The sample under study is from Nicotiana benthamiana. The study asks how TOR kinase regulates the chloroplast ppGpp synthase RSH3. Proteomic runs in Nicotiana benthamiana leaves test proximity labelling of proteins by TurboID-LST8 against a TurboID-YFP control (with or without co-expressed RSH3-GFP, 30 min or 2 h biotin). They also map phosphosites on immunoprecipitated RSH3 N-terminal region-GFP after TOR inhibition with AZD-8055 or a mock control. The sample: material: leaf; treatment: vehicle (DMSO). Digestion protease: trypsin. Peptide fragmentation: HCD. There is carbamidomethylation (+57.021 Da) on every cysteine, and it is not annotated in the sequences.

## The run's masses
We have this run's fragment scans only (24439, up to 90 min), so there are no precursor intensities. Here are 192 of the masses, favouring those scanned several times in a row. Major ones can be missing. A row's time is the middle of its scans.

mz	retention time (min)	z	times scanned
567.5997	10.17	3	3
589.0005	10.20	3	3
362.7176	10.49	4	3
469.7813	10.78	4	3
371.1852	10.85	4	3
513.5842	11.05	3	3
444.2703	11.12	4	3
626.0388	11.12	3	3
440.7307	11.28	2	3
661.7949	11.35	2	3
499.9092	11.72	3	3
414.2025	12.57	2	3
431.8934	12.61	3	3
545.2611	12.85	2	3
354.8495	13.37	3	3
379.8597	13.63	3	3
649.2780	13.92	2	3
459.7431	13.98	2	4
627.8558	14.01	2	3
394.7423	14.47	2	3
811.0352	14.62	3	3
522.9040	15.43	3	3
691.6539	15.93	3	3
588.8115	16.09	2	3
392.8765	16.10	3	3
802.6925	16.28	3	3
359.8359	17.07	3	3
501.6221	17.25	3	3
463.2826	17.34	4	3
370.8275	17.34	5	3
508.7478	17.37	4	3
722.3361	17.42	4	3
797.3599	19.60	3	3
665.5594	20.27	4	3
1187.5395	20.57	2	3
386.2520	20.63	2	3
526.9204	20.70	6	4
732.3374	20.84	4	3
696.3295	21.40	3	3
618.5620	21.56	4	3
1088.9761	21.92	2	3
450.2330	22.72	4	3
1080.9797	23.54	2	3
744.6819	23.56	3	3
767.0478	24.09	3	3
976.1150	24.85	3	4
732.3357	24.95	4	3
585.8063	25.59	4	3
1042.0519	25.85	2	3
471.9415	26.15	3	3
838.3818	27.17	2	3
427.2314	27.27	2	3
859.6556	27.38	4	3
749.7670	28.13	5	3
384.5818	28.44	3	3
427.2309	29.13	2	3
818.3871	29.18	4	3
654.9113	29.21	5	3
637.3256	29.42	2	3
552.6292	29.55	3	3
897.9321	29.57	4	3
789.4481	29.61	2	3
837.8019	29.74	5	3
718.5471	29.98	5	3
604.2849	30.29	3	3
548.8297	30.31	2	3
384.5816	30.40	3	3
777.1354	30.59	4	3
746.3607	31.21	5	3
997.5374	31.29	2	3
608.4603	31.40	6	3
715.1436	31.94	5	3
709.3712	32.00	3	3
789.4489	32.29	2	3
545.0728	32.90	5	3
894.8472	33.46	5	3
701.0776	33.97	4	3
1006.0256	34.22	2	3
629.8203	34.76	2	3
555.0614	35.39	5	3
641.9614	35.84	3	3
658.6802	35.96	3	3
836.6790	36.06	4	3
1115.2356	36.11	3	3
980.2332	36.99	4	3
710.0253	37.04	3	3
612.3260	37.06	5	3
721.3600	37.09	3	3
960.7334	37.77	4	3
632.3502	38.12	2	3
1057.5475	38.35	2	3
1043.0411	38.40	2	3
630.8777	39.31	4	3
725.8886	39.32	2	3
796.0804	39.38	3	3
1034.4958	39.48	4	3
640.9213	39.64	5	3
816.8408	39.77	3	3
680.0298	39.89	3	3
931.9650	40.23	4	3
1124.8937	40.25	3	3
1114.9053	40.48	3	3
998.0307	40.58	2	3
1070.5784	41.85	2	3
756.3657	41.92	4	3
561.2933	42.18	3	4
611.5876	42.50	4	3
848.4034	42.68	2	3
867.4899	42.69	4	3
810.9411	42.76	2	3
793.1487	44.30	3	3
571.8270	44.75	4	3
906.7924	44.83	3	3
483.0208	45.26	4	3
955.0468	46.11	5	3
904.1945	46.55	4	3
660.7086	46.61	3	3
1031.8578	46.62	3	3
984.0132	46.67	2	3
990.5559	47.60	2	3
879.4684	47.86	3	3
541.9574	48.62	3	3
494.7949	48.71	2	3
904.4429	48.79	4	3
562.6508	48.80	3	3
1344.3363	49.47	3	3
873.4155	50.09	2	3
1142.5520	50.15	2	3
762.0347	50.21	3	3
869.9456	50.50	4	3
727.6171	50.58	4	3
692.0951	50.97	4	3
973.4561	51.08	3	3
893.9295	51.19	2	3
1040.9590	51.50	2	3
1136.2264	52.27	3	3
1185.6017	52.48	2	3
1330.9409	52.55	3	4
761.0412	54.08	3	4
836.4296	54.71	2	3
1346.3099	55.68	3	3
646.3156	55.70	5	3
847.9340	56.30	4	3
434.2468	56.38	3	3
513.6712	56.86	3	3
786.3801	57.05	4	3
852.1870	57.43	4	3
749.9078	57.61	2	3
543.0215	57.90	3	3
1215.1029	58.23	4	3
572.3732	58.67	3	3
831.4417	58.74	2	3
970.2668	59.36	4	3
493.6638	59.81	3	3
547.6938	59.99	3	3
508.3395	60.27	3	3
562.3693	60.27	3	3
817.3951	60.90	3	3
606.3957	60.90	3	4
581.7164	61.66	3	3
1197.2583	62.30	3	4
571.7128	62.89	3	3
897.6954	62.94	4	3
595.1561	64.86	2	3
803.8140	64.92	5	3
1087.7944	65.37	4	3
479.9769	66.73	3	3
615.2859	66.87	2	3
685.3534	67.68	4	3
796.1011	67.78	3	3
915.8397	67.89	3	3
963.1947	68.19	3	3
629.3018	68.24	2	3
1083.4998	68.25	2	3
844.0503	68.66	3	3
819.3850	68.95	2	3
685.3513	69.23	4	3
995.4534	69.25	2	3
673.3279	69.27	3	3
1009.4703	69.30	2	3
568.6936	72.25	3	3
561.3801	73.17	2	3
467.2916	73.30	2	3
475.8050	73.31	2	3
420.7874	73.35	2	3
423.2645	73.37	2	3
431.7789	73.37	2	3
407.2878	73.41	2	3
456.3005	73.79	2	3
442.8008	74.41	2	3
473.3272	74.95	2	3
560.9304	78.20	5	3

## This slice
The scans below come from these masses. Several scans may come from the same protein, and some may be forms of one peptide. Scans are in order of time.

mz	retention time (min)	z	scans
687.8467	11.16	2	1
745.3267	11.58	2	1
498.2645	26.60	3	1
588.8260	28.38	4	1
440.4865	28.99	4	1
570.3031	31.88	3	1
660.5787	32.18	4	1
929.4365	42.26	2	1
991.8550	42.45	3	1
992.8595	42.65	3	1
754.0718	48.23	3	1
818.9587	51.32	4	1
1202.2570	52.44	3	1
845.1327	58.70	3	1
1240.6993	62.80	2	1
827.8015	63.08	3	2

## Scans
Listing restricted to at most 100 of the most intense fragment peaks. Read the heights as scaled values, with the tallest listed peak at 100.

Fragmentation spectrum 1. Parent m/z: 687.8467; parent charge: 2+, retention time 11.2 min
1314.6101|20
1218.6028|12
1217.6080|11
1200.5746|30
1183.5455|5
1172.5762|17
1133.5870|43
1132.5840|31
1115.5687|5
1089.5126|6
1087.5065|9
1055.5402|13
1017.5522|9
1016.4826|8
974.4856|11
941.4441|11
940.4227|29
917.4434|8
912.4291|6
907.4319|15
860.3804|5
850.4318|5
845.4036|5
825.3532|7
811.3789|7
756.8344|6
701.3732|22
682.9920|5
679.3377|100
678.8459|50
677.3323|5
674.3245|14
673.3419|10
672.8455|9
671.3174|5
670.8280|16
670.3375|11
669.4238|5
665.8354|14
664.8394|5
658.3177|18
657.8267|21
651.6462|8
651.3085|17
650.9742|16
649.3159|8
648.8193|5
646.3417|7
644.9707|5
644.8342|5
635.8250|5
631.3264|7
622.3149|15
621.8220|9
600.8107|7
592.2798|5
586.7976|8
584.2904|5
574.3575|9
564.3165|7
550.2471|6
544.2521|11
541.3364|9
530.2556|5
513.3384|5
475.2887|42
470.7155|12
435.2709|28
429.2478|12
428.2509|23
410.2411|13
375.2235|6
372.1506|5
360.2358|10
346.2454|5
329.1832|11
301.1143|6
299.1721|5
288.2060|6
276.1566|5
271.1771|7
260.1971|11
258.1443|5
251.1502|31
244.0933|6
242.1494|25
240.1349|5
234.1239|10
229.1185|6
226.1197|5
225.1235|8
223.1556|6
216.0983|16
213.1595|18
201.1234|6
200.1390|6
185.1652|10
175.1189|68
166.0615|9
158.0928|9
Matched peaks: none
Proposed peptide: none found

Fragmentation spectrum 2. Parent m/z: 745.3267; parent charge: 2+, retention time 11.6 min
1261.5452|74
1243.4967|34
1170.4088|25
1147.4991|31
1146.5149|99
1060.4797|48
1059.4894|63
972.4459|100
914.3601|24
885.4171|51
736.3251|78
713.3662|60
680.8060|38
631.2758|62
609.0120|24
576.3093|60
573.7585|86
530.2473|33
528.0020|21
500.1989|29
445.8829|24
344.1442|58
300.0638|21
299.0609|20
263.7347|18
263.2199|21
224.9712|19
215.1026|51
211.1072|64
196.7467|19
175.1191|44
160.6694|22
Matched peaks: 175.12 [y1+ +R], 576.31 [y5+], 713.37 [y6+ +H], 885.42 [y8+ +GD], 972.45 [y9+ +S], 1059.49 [y10+ +S], 530.25 [y10++], 1146.51 [y11+ +S], 573.76 [y11++], 1261.55 [y12+ +D], 631.28 [y12++], 680.81 [y13++ +V], 344.14 [b3+ +[Acetyl]-SVD], 914.36 [b9+], 211.11 [b2-H2O+], 500.20 [b5-H2O+], 736.33 [prec-H2O++], 215.10 [internal-VD]
Proposed peptide: [Acetyl]-SVDSSSGDHSSNIR, high

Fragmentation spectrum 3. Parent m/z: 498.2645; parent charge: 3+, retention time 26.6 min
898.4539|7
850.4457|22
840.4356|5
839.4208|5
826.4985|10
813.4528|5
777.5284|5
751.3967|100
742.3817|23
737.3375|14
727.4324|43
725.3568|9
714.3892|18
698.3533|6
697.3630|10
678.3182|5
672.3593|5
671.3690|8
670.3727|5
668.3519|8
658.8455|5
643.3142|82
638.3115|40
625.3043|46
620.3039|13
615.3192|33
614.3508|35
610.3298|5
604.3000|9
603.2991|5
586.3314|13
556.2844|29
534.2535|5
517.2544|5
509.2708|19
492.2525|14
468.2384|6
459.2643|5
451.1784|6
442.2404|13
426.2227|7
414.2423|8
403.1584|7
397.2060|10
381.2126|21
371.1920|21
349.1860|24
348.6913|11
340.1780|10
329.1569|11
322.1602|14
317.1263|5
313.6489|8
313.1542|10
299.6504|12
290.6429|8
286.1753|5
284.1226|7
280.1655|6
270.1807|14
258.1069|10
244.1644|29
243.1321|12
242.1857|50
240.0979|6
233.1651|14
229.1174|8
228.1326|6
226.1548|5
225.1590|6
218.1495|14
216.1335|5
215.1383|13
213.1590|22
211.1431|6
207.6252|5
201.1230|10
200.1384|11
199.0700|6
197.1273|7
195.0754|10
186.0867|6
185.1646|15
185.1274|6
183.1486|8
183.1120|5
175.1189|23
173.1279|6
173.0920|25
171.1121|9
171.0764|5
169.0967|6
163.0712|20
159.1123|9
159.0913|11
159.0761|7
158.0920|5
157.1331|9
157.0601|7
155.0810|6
Matched peaks: 218.15 [y2+ +AK], 381.21 [y3+ +Y], 509.27 [y4+ +Q], 638.31 [y5+ +E], 751.40 [y6+ +L], 329.16 [b3+ +GRD], 442.24 [b4+ +I], 556.28 [b5+ +N], 643.31 [b6+ +S], 322.16 [b6++], 742.38 [b7+ +V], 200.14 [y2-H2O+], 201.12 [y2-NH3+], 620.30 [y5-H2O+], 625.30 [b6-H2O+], 313.15 [b6-H2O++], 313.65 [b6-NH3++], 725.36 [b7-NH3+], 414.24 [a4+], 615.32 [a6+], 714.39 [a7+], 371.19 [internal-LEQ], 534.25 [internal-LEQY]
Proposed peptide: GRDINSVLEQYAK, high

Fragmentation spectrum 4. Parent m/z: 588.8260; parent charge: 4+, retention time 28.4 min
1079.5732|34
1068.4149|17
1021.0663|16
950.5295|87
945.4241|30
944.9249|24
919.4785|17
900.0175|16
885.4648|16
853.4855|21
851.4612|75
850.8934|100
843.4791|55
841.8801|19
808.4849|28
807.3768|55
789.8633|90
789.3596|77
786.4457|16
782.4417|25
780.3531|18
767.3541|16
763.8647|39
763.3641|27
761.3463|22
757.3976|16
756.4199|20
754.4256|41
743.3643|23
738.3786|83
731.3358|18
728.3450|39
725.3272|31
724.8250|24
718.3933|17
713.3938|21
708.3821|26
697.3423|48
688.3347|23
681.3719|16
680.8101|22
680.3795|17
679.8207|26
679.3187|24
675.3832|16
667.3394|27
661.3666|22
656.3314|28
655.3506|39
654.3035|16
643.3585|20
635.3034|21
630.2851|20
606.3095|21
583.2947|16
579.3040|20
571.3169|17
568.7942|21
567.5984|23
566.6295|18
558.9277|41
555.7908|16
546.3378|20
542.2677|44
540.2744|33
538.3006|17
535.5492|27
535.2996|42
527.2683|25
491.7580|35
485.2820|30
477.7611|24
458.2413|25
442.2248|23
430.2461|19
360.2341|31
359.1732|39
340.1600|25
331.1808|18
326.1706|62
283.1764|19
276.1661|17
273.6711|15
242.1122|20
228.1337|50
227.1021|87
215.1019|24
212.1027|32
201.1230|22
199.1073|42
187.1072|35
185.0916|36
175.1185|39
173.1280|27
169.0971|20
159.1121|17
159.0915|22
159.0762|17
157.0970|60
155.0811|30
Matched peaks: 175.12 [y1+ +R], 276.17 [y2+ +T], 542.27 [y4+ +HE], 655.35 [y5+ +L], 754.43 [y6+ +V], 853.49 [y7+ +V], 843.48 [y15++], 900.02 [y16++ +I], 1021.07 [y18++ +NQ], 713.39 [y19+++ +P], 535.30 [y19++++], 215.10 [b2+ +VD], 667.34 [b6+], 708.38 [y13-NH3++], 187.11 [a2+], 535.55 [y19++++ M+1]
Proposed peptide: VDPNQIPRPIPNASVVLHETR, fairly high

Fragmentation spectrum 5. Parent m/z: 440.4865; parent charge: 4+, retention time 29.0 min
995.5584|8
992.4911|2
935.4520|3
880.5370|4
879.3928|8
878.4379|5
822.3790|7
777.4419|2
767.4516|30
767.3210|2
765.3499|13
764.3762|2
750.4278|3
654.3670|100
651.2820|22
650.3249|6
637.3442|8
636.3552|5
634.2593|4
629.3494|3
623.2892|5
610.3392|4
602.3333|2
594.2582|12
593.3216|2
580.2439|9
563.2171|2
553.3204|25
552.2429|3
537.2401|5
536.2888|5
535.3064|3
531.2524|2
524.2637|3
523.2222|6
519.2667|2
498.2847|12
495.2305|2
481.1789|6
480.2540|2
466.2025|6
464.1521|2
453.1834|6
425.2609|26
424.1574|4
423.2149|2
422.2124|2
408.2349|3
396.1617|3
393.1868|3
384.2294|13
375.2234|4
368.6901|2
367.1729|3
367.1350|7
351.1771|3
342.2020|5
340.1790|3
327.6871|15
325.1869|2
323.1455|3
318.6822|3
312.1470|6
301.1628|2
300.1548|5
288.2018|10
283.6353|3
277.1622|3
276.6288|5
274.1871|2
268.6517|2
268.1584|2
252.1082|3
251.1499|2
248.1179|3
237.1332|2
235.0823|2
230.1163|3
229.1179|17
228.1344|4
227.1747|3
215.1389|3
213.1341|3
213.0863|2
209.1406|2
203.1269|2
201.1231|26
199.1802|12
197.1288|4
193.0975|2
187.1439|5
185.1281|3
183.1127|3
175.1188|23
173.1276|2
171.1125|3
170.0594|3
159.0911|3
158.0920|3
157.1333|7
Matched peaks: 175.12 [y1+ +R], 288.20 [y2+ +I], 425.26 [y3+ +H], 213.13 [y3++], 553.32 [y4+ +Q], 277.16 [y4++], 654.37 [y5+ +T], 327.69 [y5++], 767.45 [y6+ +I], 384.23 [y6++], 880.54 [y7+ +L], 995.56 [y8+ +D], 498.28 [y8++], 481.18 [b5+], 580.24 [b6+ +V], 651.28 [b7+ +A], 879.39 [b9+ +ID], 158.09 [y1-NH3+], 408.23 [y3-NH3+], 535.31 [y4-H2O+], 536.29 [y4-NH3+], 268.65 [y4-NH3++], 636.36 [y5-H2O+], 637.34 [y5-NH3+], 318.68 [y5-H2O++], 750.43 [y6-NH3+], 375.22 [y6-H2O++], 464.15 [b5-NH3+], 563.22 [b6-NH3+], 634.26 [b7-NH3+], 453.18 [a5+], 623.29 [a7+], 157.13 [internal-AI-CO], 171.11 [internal-VA], 185.13 [internal-AI], 187.14 [internal-IT-CO], 197.13 [internal-IT-H2O], 199.18 [internal-LI-CO], 201.12 [internal-ID-CO], 209.14 [internal-HV-CO], 215.14 [internal-IT], 227.17 [internal-LI], 229.12 [internal-ID], 237.13 [internal-HV], 251.15 [internal-HI], 252.11 [internal-NH], 300.15 [internal-AID], 342.20 [internal-IDL], 351.18 [internal-NHV], 367.14 [internal-DNH], 367.17 [internal-TQH], 422.21 [internal-NHVA], 424.16 [internal-GDNH], 466.20 [internal-DNHV], 480.25 [internal-ITQH]
Proposed peptide: GGDNHVAIDLITQHIR, high

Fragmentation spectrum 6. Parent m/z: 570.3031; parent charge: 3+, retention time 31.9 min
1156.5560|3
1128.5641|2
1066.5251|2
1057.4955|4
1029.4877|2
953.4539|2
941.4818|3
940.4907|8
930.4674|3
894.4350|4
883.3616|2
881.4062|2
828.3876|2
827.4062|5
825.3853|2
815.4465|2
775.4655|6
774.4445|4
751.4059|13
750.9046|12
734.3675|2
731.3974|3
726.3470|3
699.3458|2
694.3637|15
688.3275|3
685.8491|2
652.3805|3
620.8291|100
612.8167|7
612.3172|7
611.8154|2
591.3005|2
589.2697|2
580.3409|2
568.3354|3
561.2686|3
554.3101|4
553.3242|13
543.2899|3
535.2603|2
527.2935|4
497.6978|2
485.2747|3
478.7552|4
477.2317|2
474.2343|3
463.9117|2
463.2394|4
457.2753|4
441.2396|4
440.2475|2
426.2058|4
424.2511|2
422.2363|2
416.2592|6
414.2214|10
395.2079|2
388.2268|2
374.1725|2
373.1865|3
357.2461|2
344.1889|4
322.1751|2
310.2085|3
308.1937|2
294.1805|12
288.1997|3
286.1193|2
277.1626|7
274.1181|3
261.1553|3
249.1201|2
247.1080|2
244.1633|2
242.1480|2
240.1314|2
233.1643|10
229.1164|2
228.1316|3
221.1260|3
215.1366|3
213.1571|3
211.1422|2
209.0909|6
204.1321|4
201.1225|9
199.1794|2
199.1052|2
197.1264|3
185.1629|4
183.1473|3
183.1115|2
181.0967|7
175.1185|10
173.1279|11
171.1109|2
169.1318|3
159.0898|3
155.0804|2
Matched peaks: 175.12 [y1+ +R], 288.20 [y2+ +L], 416.26 [y3+ +Q], 553.32 [y4+ +H], 277.16 [y4++], 652.38 [y5+ +V], 815.45 [y6+ +Y], 930.47 [y7+ +D], 620.83 [y10++ +PGR], 694.36 [y11++ +F], 463.24 [y11+++], 750.90 [y12++ +L], 209.09 [b2+ +[Gln->pyro-Glu]-QP], 322.18 [b3+ +L], 894.44 [b8+], 1057.50 [b9+ +Y], 1156.56 [b10+ +V], 611.82 [y10-H2O++], 612.32 [y10-NH3++], 685.85 [y11-NH3++], 181.10 [a2+], 294.18 [a3+], 155.08 [internal-PG], 183.15 [internal-PL-CO], 211.14 [internal-PL], 242.15 [internal-QL], 426.21 [internal-PGRD], 589.27 [internal-PGRDY], 612.82 [y10-NH3++ M+1], 751.41 [y12++ M+1]
Proposed peptide: [Gln->pyro-Glu]-QPLFPGRDYVHQLR, high

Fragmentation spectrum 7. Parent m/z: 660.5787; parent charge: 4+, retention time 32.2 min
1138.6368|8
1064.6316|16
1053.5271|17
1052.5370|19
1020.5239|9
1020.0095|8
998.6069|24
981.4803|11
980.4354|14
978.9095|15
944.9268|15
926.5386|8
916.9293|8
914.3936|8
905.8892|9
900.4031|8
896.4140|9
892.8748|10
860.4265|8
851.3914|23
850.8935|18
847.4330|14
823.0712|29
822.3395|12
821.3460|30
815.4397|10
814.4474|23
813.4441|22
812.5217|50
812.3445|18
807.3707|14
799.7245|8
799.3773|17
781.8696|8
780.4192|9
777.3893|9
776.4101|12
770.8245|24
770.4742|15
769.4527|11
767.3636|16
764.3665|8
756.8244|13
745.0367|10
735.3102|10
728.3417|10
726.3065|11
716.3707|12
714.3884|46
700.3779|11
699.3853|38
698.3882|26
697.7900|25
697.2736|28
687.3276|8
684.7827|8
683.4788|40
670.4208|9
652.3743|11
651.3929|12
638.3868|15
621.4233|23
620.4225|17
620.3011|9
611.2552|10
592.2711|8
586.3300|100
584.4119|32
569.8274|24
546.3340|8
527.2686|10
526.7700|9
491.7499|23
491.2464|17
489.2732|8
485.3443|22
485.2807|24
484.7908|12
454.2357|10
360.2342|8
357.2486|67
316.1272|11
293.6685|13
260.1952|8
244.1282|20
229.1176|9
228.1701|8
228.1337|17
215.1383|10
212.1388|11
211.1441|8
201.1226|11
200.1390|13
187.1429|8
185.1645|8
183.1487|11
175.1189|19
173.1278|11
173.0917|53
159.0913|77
Matched peaks: 260.20 [y2+ +LK], 357.25 [y3+ +P], 485.34 [y4+ +K], 584.41 [y5+ +V], 683.48 [y6+ +V], 812.52 [y7+ +E], 998.61 [y8+ +W], 1020.01 [y17++], 745.04 [y19+++ +GH], 823.07 [y21+++ +AY], 173.09 [b2+ +TA], 244.13 [b3+ +A], 770.82 [b14++], 821.35 [b15++ +T], 914.39 [b16++ +W], 978.91 [b17++ +E], 716.37 [y12-NH3++], 812.34 [b15-H2O++], 159.09 [imm. W]
Proposed peptide: TAAYGHFGRDDSDFTWEVVKPLK, high

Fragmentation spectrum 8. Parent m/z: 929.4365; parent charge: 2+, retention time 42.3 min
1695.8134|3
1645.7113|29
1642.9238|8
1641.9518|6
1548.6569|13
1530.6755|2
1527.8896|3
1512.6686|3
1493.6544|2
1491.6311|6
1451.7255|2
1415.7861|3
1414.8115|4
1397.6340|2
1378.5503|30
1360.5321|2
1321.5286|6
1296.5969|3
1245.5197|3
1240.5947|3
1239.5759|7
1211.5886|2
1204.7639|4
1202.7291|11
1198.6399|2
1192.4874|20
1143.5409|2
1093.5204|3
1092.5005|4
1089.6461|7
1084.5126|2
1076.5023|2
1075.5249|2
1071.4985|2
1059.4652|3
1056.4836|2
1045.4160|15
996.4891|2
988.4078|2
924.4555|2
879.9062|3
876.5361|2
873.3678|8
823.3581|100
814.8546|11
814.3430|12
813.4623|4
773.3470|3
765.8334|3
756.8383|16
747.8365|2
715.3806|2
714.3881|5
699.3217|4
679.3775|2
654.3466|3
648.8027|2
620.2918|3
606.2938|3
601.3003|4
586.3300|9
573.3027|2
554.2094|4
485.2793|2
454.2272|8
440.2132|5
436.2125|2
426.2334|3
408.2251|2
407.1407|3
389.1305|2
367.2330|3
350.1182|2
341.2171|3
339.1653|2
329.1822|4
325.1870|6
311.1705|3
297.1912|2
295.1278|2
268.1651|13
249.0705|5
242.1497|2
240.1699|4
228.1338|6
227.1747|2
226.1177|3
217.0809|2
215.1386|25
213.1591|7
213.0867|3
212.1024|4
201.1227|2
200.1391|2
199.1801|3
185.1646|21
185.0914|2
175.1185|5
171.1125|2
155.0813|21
Matched peaks: 249.07 [y2+ +DD], 350.12 [y3+ +T], 407.14 [y4+ +G], 554.21 [y5+ +F], 873.37 [y7+ +RY], 988.41 [y8+ +D], 1045.42 [y9+ +G], 1192.49 [y10+ +F], 1321.53 [y11+ +E], 1378.55 [y12+ +G], 1491.63 [y13+ +L], 1548.66 [y14+ +G], 1645.71 [y15+ +P], 823.36 [y15++], 879.91 [y16++ +I], 213.16 [b2+ +VI], 367.23 [b4+ +PG], 1451.73 [b13+], 389.13 [y4-H2O+], 1360.53 [y12-H2O+], 765.83 [y14-H2O++], 814.34 [y15-H2O++], 814.85 [y15-NH3++], 185.16 [a2+], 155.08 [internal-PG], 171.11 [internal-GL], 217.08 [internal-TD], 228.13 [internal-GLG], 268.17 [internal-IPG], 325.19 [internal-PGLG], 454.23 [internal-PGLGE], 601.30 [internal-PGLGEF]
Proposed peptide: VIPGLGEFGDRYFGTDD, high

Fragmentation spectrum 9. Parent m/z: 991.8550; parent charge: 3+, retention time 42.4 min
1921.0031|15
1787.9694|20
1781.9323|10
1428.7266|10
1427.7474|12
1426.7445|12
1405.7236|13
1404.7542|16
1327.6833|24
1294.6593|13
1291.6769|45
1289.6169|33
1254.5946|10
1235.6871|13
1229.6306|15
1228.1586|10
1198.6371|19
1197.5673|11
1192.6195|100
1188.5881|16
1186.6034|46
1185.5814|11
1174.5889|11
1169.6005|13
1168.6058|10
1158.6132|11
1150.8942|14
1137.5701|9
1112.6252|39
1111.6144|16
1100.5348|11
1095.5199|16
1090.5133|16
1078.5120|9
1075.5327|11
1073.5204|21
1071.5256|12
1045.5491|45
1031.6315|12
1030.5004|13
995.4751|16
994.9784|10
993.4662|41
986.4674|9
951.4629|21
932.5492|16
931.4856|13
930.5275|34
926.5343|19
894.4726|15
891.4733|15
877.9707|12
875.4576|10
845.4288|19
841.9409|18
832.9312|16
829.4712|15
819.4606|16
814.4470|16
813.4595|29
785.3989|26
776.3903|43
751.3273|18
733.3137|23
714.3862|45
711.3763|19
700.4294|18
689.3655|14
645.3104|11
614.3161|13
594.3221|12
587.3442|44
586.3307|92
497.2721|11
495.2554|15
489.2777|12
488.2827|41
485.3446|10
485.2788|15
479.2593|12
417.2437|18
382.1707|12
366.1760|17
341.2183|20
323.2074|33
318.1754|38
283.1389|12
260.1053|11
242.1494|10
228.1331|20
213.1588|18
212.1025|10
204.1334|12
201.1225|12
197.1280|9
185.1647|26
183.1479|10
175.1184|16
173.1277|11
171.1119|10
Matched peaks: 204.13 [y2+ +GK], 318.18 [y3+ +N], 417.24 [y4+ +V], 488.28 [y5+ +A], 587.34 [y6+ +V], 700.43 [y7+ +L], 829.47 [y8+ +E], 930.53 [y9+ +T], 1045.55 [y10+ +D], 1192.62 [y11+ +F], 1291.68 [y12+ +V], 1404.75 [y13+ +L], 1787.97 [y18+], 894.47 [y18++], 171.11 [b2+ +LG], 751.33 [b8+], 1073.52 [b11+ +PPK], 1186.60 [b12+ +I], 785.40 [b17++], 841.94 [b18++ +L], 1781.93 [b19+ +V], 891.47 [b19++], 1137.57 [b23++], 1174.59 [y11-H2O+], 733.31 [b8-H2O+], 1168.61 [b12-H2O+], 1169.60 [b12-NH3+], 776.39 [b17-H2O++], 832.93 [b18-H2O++], 1185.58 [b24-NH3++], 1405.72 [b29-NH3++], 1158.61 [a12+], 212.10 [internal-PGG], 283.14 [internal-PGGA], 323.21 [internal-PPK], 497.27 [internal-PGGATL]
Proposed peptide: LGYGESGSPPKIPGGATLVFDTELVAVNGK, high

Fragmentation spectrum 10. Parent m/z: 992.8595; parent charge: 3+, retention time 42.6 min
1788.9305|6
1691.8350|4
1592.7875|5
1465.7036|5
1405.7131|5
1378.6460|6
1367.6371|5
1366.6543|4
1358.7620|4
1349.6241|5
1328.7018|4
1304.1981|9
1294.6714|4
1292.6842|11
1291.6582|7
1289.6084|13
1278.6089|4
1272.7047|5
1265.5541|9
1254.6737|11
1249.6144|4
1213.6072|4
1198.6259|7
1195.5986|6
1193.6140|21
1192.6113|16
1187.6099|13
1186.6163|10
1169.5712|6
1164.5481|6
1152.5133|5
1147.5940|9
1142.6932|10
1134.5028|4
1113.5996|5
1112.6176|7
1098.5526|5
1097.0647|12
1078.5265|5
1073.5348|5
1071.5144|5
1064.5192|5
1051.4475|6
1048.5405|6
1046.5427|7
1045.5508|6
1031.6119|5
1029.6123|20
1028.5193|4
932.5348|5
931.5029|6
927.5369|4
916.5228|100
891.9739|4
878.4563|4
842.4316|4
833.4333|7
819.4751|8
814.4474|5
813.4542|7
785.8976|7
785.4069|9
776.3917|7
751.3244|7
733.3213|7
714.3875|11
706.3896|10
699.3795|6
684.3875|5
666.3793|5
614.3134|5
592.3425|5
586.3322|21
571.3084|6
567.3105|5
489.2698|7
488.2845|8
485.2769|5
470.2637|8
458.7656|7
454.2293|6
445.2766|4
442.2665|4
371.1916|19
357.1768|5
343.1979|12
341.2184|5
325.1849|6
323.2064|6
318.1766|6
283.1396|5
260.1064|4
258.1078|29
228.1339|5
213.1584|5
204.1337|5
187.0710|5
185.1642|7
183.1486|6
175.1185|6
Matched peaks: 204.13 [y2+ +GK], 489.27 [y5+ +AVN[Deamidated]], 931.50 [y9+], 1046.54 [y10+ +D], 1193.61 [y11+ +F], 1292.68 [y12+ +V], 1788.93 [y18+], 1112.62 [y22++], 751.32 [b8+], 1073.53 [b11+ +PPK], 1186.62 [b12+ +I], 785.41 [b17++], 1328.70 [b27++], 571.31 [y6-NH3+], 684.39 [y7-NH3+], 813.45 [y8-NH3+], 1028.52 [y10-H2O+], 733.32 [b8-H2O+], 1169.57 [b12-NH3+], 776.39 [b17-H2O++], 833.43 [b18-NH3++], 1064.52 [b22-NH3++], 1405.71 [b29-H2O++], 1187.61 [b12+ M+1]
Proposed peptide: LGYGESGSPPKIPGGATLVFDTELVAVN[Deamidated]GK isolated at M+2, fairly high

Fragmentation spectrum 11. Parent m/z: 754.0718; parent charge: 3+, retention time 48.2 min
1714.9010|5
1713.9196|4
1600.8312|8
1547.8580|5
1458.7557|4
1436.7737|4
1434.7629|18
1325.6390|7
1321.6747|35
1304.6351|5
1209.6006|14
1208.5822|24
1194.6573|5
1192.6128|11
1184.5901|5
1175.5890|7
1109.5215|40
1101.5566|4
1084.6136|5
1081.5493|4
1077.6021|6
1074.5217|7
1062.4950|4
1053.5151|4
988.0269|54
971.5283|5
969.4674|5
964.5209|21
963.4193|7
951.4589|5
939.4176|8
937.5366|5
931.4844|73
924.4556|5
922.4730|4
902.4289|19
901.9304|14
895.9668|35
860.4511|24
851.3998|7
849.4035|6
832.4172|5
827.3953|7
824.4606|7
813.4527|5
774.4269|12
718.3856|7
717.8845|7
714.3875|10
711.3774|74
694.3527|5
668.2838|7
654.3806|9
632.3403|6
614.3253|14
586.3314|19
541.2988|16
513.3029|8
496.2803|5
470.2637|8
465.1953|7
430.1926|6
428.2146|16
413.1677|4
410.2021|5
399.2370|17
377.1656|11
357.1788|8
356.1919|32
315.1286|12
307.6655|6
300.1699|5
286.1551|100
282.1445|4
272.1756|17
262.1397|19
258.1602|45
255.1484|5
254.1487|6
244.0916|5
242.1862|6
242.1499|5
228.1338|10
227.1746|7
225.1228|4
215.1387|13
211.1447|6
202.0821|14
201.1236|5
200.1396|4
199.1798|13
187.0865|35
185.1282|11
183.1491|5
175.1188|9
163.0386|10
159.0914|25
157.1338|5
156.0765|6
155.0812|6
Matched peaks: 262.14 [y2+ +DK], 377.17 [y3+ +D], 668.28 [y5+ +YQ], 939.42 [y7+ +RD], 1109.52 [y9+ +GL], 1208.58 [y10+ +V], 1321.67 [y11+ +L], 1434.76 [y12+ +I], 717.88 [y12++], 1547.86 [y13+ +I], 774.43 [y13++], 860.45 [y15++ +GD], 895.97 [y16++ +A], 931.48 [y17++ +A], 988.03 [y18++ +I], 286.16 [b2+ +VW], 399.24 [b3+ +I], 1304.64 [y11-NH3+], 922.47 [y17-H2O++], 258.16 [a2+], 157.13 [internal-IA-CO], 185.13 [internal-IA], 199.18 [internal-II-CO], 227.17 [internal-II], 244.09 [internal-QD], 272.18 [internal-WI-CO], 300.17 [internal-WI], 315.13 [internal-AAGD], 357.18 [internal-AGDI], 159.09 [imm. W], 718.39 [y12++ M+1]
Proposed peptide: VWIAAGDIILVGLRDYQDDK, high

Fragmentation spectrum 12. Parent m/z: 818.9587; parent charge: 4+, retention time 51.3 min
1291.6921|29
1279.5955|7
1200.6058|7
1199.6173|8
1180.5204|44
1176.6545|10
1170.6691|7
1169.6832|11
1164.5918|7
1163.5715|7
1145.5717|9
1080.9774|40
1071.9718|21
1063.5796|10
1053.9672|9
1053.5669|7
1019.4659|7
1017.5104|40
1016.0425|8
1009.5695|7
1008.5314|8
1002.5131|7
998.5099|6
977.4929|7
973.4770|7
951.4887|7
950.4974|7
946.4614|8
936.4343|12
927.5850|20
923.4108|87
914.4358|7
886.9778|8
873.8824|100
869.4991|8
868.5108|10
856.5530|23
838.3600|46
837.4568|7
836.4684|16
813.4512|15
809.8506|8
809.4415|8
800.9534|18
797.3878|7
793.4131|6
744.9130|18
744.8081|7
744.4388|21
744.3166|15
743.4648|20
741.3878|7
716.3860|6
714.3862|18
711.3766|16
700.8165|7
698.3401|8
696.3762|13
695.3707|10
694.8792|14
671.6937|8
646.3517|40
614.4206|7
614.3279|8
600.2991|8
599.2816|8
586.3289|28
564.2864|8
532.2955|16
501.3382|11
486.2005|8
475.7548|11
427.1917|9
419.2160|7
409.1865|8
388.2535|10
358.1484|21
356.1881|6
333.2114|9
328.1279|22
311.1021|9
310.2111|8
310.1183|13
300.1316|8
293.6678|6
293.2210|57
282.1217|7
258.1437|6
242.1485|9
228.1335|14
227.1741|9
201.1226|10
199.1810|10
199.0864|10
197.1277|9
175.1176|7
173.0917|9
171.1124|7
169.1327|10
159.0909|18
Matched peaks: 388.25 [y3+ +IQK], 501.34 [y4+ +L], 614.42 [y5+ +L], 743.46 [y6+ +E], 856.55 [y7+ +I], 927.59 [y8+ +A], 1169.68 [y10+ +NQ], 419.22 [b7++], 950.50 [b8+ +L], 475.75 [b8++], 1063.58 [b9+ +L], 532.30 [b9++], 1176.65 [b10+ +L], 1291.69 [b11+ +D], 646.35 [b11++], 694.88 [b12++ +P], 800.95 [b14++ +VL], 836.47 [b15++ +A], 1016.04 [b19++], 258.14 [y2-NH3+], 1199.62 [b23-NH3++], 201.12 [a2+], 310.21 [internal-PVL]
Proposed peptide: DISERHVLLLDPVLATGNSANQAIELLIQK isolated at M+2, fairly high

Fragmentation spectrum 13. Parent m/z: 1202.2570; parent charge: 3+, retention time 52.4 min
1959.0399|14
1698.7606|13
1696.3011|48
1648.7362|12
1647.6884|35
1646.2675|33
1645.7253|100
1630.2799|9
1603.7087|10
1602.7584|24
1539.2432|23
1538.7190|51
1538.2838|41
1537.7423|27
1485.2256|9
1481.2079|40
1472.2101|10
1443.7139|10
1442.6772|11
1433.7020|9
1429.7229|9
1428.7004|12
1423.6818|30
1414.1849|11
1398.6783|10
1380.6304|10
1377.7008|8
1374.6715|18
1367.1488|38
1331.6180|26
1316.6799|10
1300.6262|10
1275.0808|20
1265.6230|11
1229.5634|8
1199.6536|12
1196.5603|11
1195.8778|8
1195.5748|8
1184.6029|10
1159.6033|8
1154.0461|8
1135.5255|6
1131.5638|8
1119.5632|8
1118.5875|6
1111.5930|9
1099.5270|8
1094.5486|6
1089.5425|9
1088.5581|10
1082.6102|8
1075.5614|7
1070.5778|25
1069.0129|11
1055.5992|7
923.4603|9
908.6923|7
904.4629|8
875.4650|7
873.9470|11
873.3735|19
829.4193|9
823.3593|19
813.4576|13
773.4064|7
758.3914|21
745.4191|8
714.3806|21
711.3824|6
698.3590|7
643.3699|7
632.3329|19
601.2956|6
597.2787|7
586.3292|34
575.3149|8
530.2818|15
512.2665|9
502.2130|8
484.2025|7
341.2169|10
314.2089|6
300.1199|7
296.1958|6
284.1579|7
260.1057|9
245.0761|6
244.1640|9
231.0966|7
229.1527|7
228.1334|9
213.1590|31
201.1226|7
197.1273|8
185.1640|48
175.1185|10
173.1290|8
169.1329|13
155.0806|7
Matched peaks: 873.37 [y7+], 1645.73 [y15+], 823.36 [y15++], 1275.08 [y22++], 1331.62 [y23++ +L], 1367.15 [y24++ +A], 1423.68 [y25++ +L], 1481.21 [y26++ +D], 1537.74 [y27++ +I], 1696.30 [y30++ +TSE], 213.16 [b2+ +IV], 314.21 [b3+ +T], 530.28 [b5+ +SE], 643.37 [b6+ +I], 758.39 [b7+ +D], 1055.60 [b10+ +LAL], 873.95 [b15++], 1959.04 [b17+ +VI], 1472.21 [y26-H2O++], 296.20 [b3-H2O+], 512.27 [b5-H2O+], 185.16 [a2+], 228.13 [internal-GLG], 601.30 [internal-PGLGEF]
Proposed peptide: IVTSEIDLALNEEYRVIPGLGEFGDRYFGTDD isolated at M+1, fairly high

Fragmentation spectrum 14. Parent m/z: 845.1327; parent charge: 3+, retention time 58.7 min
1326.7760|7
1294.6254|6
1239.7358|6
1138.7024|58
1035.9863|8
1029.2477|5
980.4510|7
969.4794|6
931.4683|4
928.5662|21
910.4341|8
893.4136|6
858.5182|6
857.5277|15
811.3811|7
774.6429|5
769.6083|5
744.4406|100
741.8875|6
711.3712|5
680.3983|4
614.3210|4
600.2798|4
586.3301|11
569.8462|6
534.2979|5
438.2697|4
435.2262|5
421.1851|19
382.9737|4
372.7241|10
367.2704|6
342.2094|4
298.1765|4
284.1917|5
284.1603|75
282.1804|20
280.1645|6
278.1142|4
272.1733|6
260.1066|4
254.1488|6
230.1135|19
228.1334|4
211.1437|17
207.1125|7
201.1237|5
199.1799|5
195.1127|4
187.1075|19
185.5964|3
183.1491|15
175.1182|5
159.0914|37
Matched peaks: 175.12 [y1+ +R], 272.17 [y2+ +P], 534.30 [y4+ +VY], 744.44 [y6+ +PL], 372.72 [y6++], 857.53 [y7+ +I], 928.57 [y8+ +A], 1138.70 [y10+ +PL], 569.85 [y10++], 1239.74 [y11+ +T], 1326.78 [y12+ +S], 421.19 [b3+ +SFW], 811.38 [b6+ +INY], 910.43 [b7+ +V], 1294.63 [b11+], 893.41 [b7-NH3+], 980.45 [b8-NH3+], 207.11 [a2+], 183.15 [internal-PL-CO], 187.11 [internal-VS], 201.12 [internal-LS], 211.14 [internal-PL], 228.13 [internal-IN], 278.11 [internal-NY], 280.16 [internal-SPL-H2O], 282.18 [internal-PLA], 284.16 [internal-VSP], 298.18 [internal-SPL], 159.09 [imm. W]
Proposed peptide: SFWINYVSPLSTPLAIPLVYPR, high

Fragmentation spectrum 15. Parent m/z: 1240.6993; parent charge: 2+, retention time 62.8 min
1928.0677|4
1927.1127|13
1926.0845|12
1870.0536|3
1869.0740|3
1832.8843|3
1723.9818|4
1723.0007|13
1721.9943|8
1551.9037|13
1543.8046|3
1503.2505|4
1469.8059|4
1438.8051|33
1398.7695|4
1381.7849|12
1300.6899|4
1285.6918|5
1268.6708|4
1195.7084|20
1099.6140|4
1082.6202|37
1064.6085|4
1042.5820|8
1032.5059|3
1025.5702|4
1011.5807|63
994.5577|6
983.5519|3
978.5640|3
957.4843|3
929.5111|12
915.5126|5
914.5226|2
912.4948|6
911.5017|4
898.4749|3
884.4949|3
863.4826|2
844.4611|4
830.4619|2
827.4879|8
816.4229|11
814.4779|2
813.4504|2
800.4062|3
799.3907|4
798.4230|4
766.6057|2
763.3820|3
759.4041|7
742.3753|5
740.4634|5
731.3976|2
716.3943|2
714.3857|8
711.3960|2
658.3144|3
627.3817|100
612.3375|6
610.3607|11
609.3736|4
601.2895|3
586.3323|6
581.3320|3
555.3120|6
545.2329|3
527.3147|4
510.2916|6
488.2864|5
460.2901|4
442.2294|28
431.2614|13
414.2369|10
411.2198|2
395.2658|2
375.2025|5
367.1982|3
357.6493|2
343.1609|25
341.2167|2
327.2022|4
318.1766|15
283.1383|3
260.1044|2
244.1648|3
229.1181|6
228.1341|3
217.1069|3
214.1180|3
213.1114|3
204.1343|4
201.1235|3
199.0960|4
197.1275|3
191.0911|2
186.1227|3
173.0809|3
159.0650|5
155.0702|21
Matched peaks: 204.13 [y2+ +GK], 318.18 [y3+ +N], 431.26 [y4+ +I], 627.38 [y6+ +PV], 740.46 [y7+ +I], 914.52 [y9+ +SS], 1011.58 [y10+ +P], 1082.62 [y11+ +A], 1195.71 [y12+ +L], 1381.78 [y13+ +W], 1438.81 [y14+ +G], 1721.99 [y17+ +GLI], 1869.07 [y18+ +F], 1926.08 [y19+ +G], 229.12 [b2+ +DL], 343.16 [b3+ +N], 442.23 [b4+ +V], 555.31 [b5+ +I], 612.34 [b6+ +G], 759.40 [b7+ +F], 816.42 [b8+ +G], 929.51 [b9+ +L], 1099.61 [b11+ +IG], 1285.69 [b12+ +W], 1398.77 [b13+ +L], 1469.81 [b14+ +A], 186.12 [y2-H2O+], 414.24 [y4-NH3+], 610.36 [y6-NH3+], 994.56 [y10-NH3+], 1064.61 [y11-H2O+], 711.40 [y14-NH3++], 742.38 [b7-NH3+], 799.39 [b8-NH3+], 911.50 [b9-H2O+], 1025.57 [b10-NH3+], 1268.67 [b12-NH3+], 201.12 [a2+], 527.31 [a5+], 197.13 [internal-PV], 214.12 [internal-NV], 228.13 [internal-LN], 327.20 [internal-LNV], 341.22 [internal-GLIG], 375.20 [internal-IGFG], 581.33 [internal-PSSIPV], 1723.00 [y17+ M+1]
Proposed peptide: DLNVIGFGLIGWLAPSSIPVINGK, high

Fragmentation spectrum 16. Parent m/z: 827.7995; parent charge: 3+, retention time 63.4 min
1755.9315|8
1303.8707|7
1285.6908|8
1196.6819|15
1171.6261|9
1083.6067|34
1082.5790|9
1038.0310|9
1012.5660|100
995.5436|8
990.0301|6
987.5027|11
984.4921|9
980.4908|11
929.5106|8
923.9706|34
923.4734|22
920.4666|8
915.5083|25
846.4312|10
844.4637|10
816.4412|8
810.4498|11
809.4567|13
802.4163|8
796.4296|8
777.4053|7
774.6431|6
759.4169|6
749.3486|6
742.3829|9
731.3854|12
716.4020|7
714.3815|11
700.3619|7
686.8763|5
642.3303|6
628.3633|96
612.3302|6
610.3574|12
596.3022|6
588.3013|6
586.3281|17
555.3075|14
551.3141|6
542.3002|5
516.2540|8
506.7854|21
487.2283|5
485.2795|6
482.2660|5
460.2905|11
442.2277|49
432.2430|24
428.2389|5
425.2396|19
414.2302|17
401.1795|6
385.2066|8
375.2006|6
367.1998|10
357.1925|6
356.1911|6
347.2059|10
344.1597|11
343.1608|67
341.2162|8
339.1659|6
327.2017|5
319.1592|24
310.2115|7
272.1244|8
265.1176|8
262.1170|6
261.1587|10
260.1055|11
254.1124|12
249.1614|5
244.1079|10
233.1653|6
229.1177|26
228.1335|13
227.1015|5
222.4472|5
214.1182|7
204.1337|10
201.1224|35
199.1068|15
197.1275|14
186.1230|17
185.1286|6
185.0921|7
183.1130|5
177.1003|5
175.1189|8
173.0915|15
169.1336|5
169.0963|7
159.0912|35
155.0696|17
Compared with scan 15, this peptide measures about 0.99 Da heavier. The peaks in common include scan 15's b2+, b3+, b4+, b5+, b6+, b9+, b12+ and y2+. Shifted by that mass: scan 15's y4+ to 432.24, y6+ to 628.36, y9+ to 915.51, y10+ to 1012.57, y11+ to 1083.61.
Matched peaks: 204.13 [y2+ +GK], 319.16 [y3+ +N[Deamidated]], 432.24 [y4+ +I], 628.36 [y6+ +PV], 915.51 [y9+ +SSI], 1012.57 [y10+ +P], 506.79 [y10++], 1083.61 [y11+ +A], 542.30 [y11++], 1196.68 [y12+ +L], 229.12 [b2+ +DL], 343.16 [b3+ +N], 442.23 [b4+ +V], 555.31 [b5+ +I], 612.33 [b6+ +G], 929.51 [b9+ +FGL], 1285.69 [b12+ +IGW], 186.12 [y2-H2O+], 414.23 [y4-H2O+], 995.54 [y10-NH3+], 742.38 [b7-NH3+], 1082.58 [b11-NH3+], 201.12 [a2+], 169.10 [internal-AP], 169.13 [internal-PV-CO], 185.09 [internal-PS], 185.13 [internal-LA], 197.13 [internal-PV], 214.12 [internal-NV], 228.13 [internal-LN], 244.11 [internal-GW], 254.11 [internal-PSS-H2O], 262.12 [internal-GFG], 272.12 [internal-PSS], 310.21 [internal-IPV], 327.20 [internal-LNV], 341.22 [internal-GLIG], 357.19 [internal-IGW], 375.20 [internal-IGFG], 385.21 [internal-PSSI], 425.24 [internal-PVIN[Deamidated]], 159.09 [imm. W]
Proposed peptide: DLNVIGFGLIGWLAPSSIPVIN[Deamidated]GK, high

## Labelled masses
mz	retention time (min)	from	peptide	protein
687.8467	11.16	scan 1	not assigned	-
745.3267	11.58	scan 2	[Acetyl]-SVDSSSGDHSSNIR	Mitogen-activated protein kinase (A0A1U7V3A6)
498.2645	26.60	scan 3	GRDINSVLEQYAK	Uridine kinase (A0A1U7UTE8)
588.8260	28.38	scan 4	VDPNQIPRPIPNASVVLHETR	Protein transport protein SEC24 B-like (A0AC58SHX9)
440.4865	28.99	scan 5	GGDNHVAIDLITQHIR	Uridine kinase (A0A1U7UTE8)
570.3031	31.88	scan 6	[Gln->pyro-Glu]-QPLFPGRDYVHQLR	Mitogen-activated protein kinase (A0A1U7V3A6)
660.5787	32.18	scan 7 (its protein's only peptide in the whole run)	TAAYGHFGRDDSDFTWEVVKPLK	S-adenosylmethionine synthase (A0A1U7VGZ4) (rests on one peptide)
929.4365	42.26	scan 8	VIPGLGEFGDRYFGTDD	Uridine kinase (A0A1U7UTE8)
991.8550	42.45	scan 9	LGYGESGSPPKIPGGATLVFDTELVAVNGK	peptidylprolyl isomerase (A0A1U7XPM1)
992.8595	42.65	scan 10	LGYGESGSPPKIPGGATLVFDTELVAVN[Deamidated]GK isolated at M+2	peptidylprolyl isomerase (A0A1U7XPM1)
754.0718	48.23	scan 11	VWIAAGDIILVGLRDYQDDK	Eukaryotic translation initiation factor 4C (A0A1U7XQ36)
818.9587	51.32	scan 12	DISERHVLLLDPVLATGNSANQAIELLIQK isolated at M+2	Uridine kinase (A0A1U7UTE8)
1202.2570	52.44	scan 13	IVTSEIDLALNEEYRVIPGLGEFGDRYFGTDD isolated at M+1	Uridine kinase (A0A1U7UTE8)
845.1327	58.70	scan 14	SFWINYVSPLSTPLAIPLVYPR	Protein transport protein SEC24 B-like (A0AC58SHX9)
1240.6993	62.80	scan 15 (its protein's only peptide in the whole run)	DLNVIGFGLIGWLAPSSIPVINGK	Photosystem I subunit O-like isoform X1 (A0A1U7XR26) (rests on one peptide)
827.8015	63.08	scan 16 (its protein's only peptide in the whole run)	DLNVIGFGLIGWLAPSSIPVIN[Deamidated]GK	Photosystem I subunit O-like isoform X1 (A0A1U7XR26) (rests on one peptide)

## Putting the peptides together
- Scans 2 and 6: 2 peptides of Mitogen-activated protein kinase (LOC104214699, A0A1U7V3A6, Nicotiana sylvestris). These scans cover residues 2-15 and 239-252 of its 374 residues.
- Scans 3, 5, 8, 12 and 13: 5 peptides of Uridine kinase (LOC104210309, A0A1U7UTE8, Nicotiana sylvestris). These scans cover residues 211-223, 247-262, 394-423 and 454-485 of its 485 residues.
- Scans 4 and 14: 2 peptides of Protein transport protein SEC24 B-like (LOC107827176, A0AC58SHX9, Nicotiana tabacum). These scans cover residues 330-350 and 925-946 of its 1091 residues.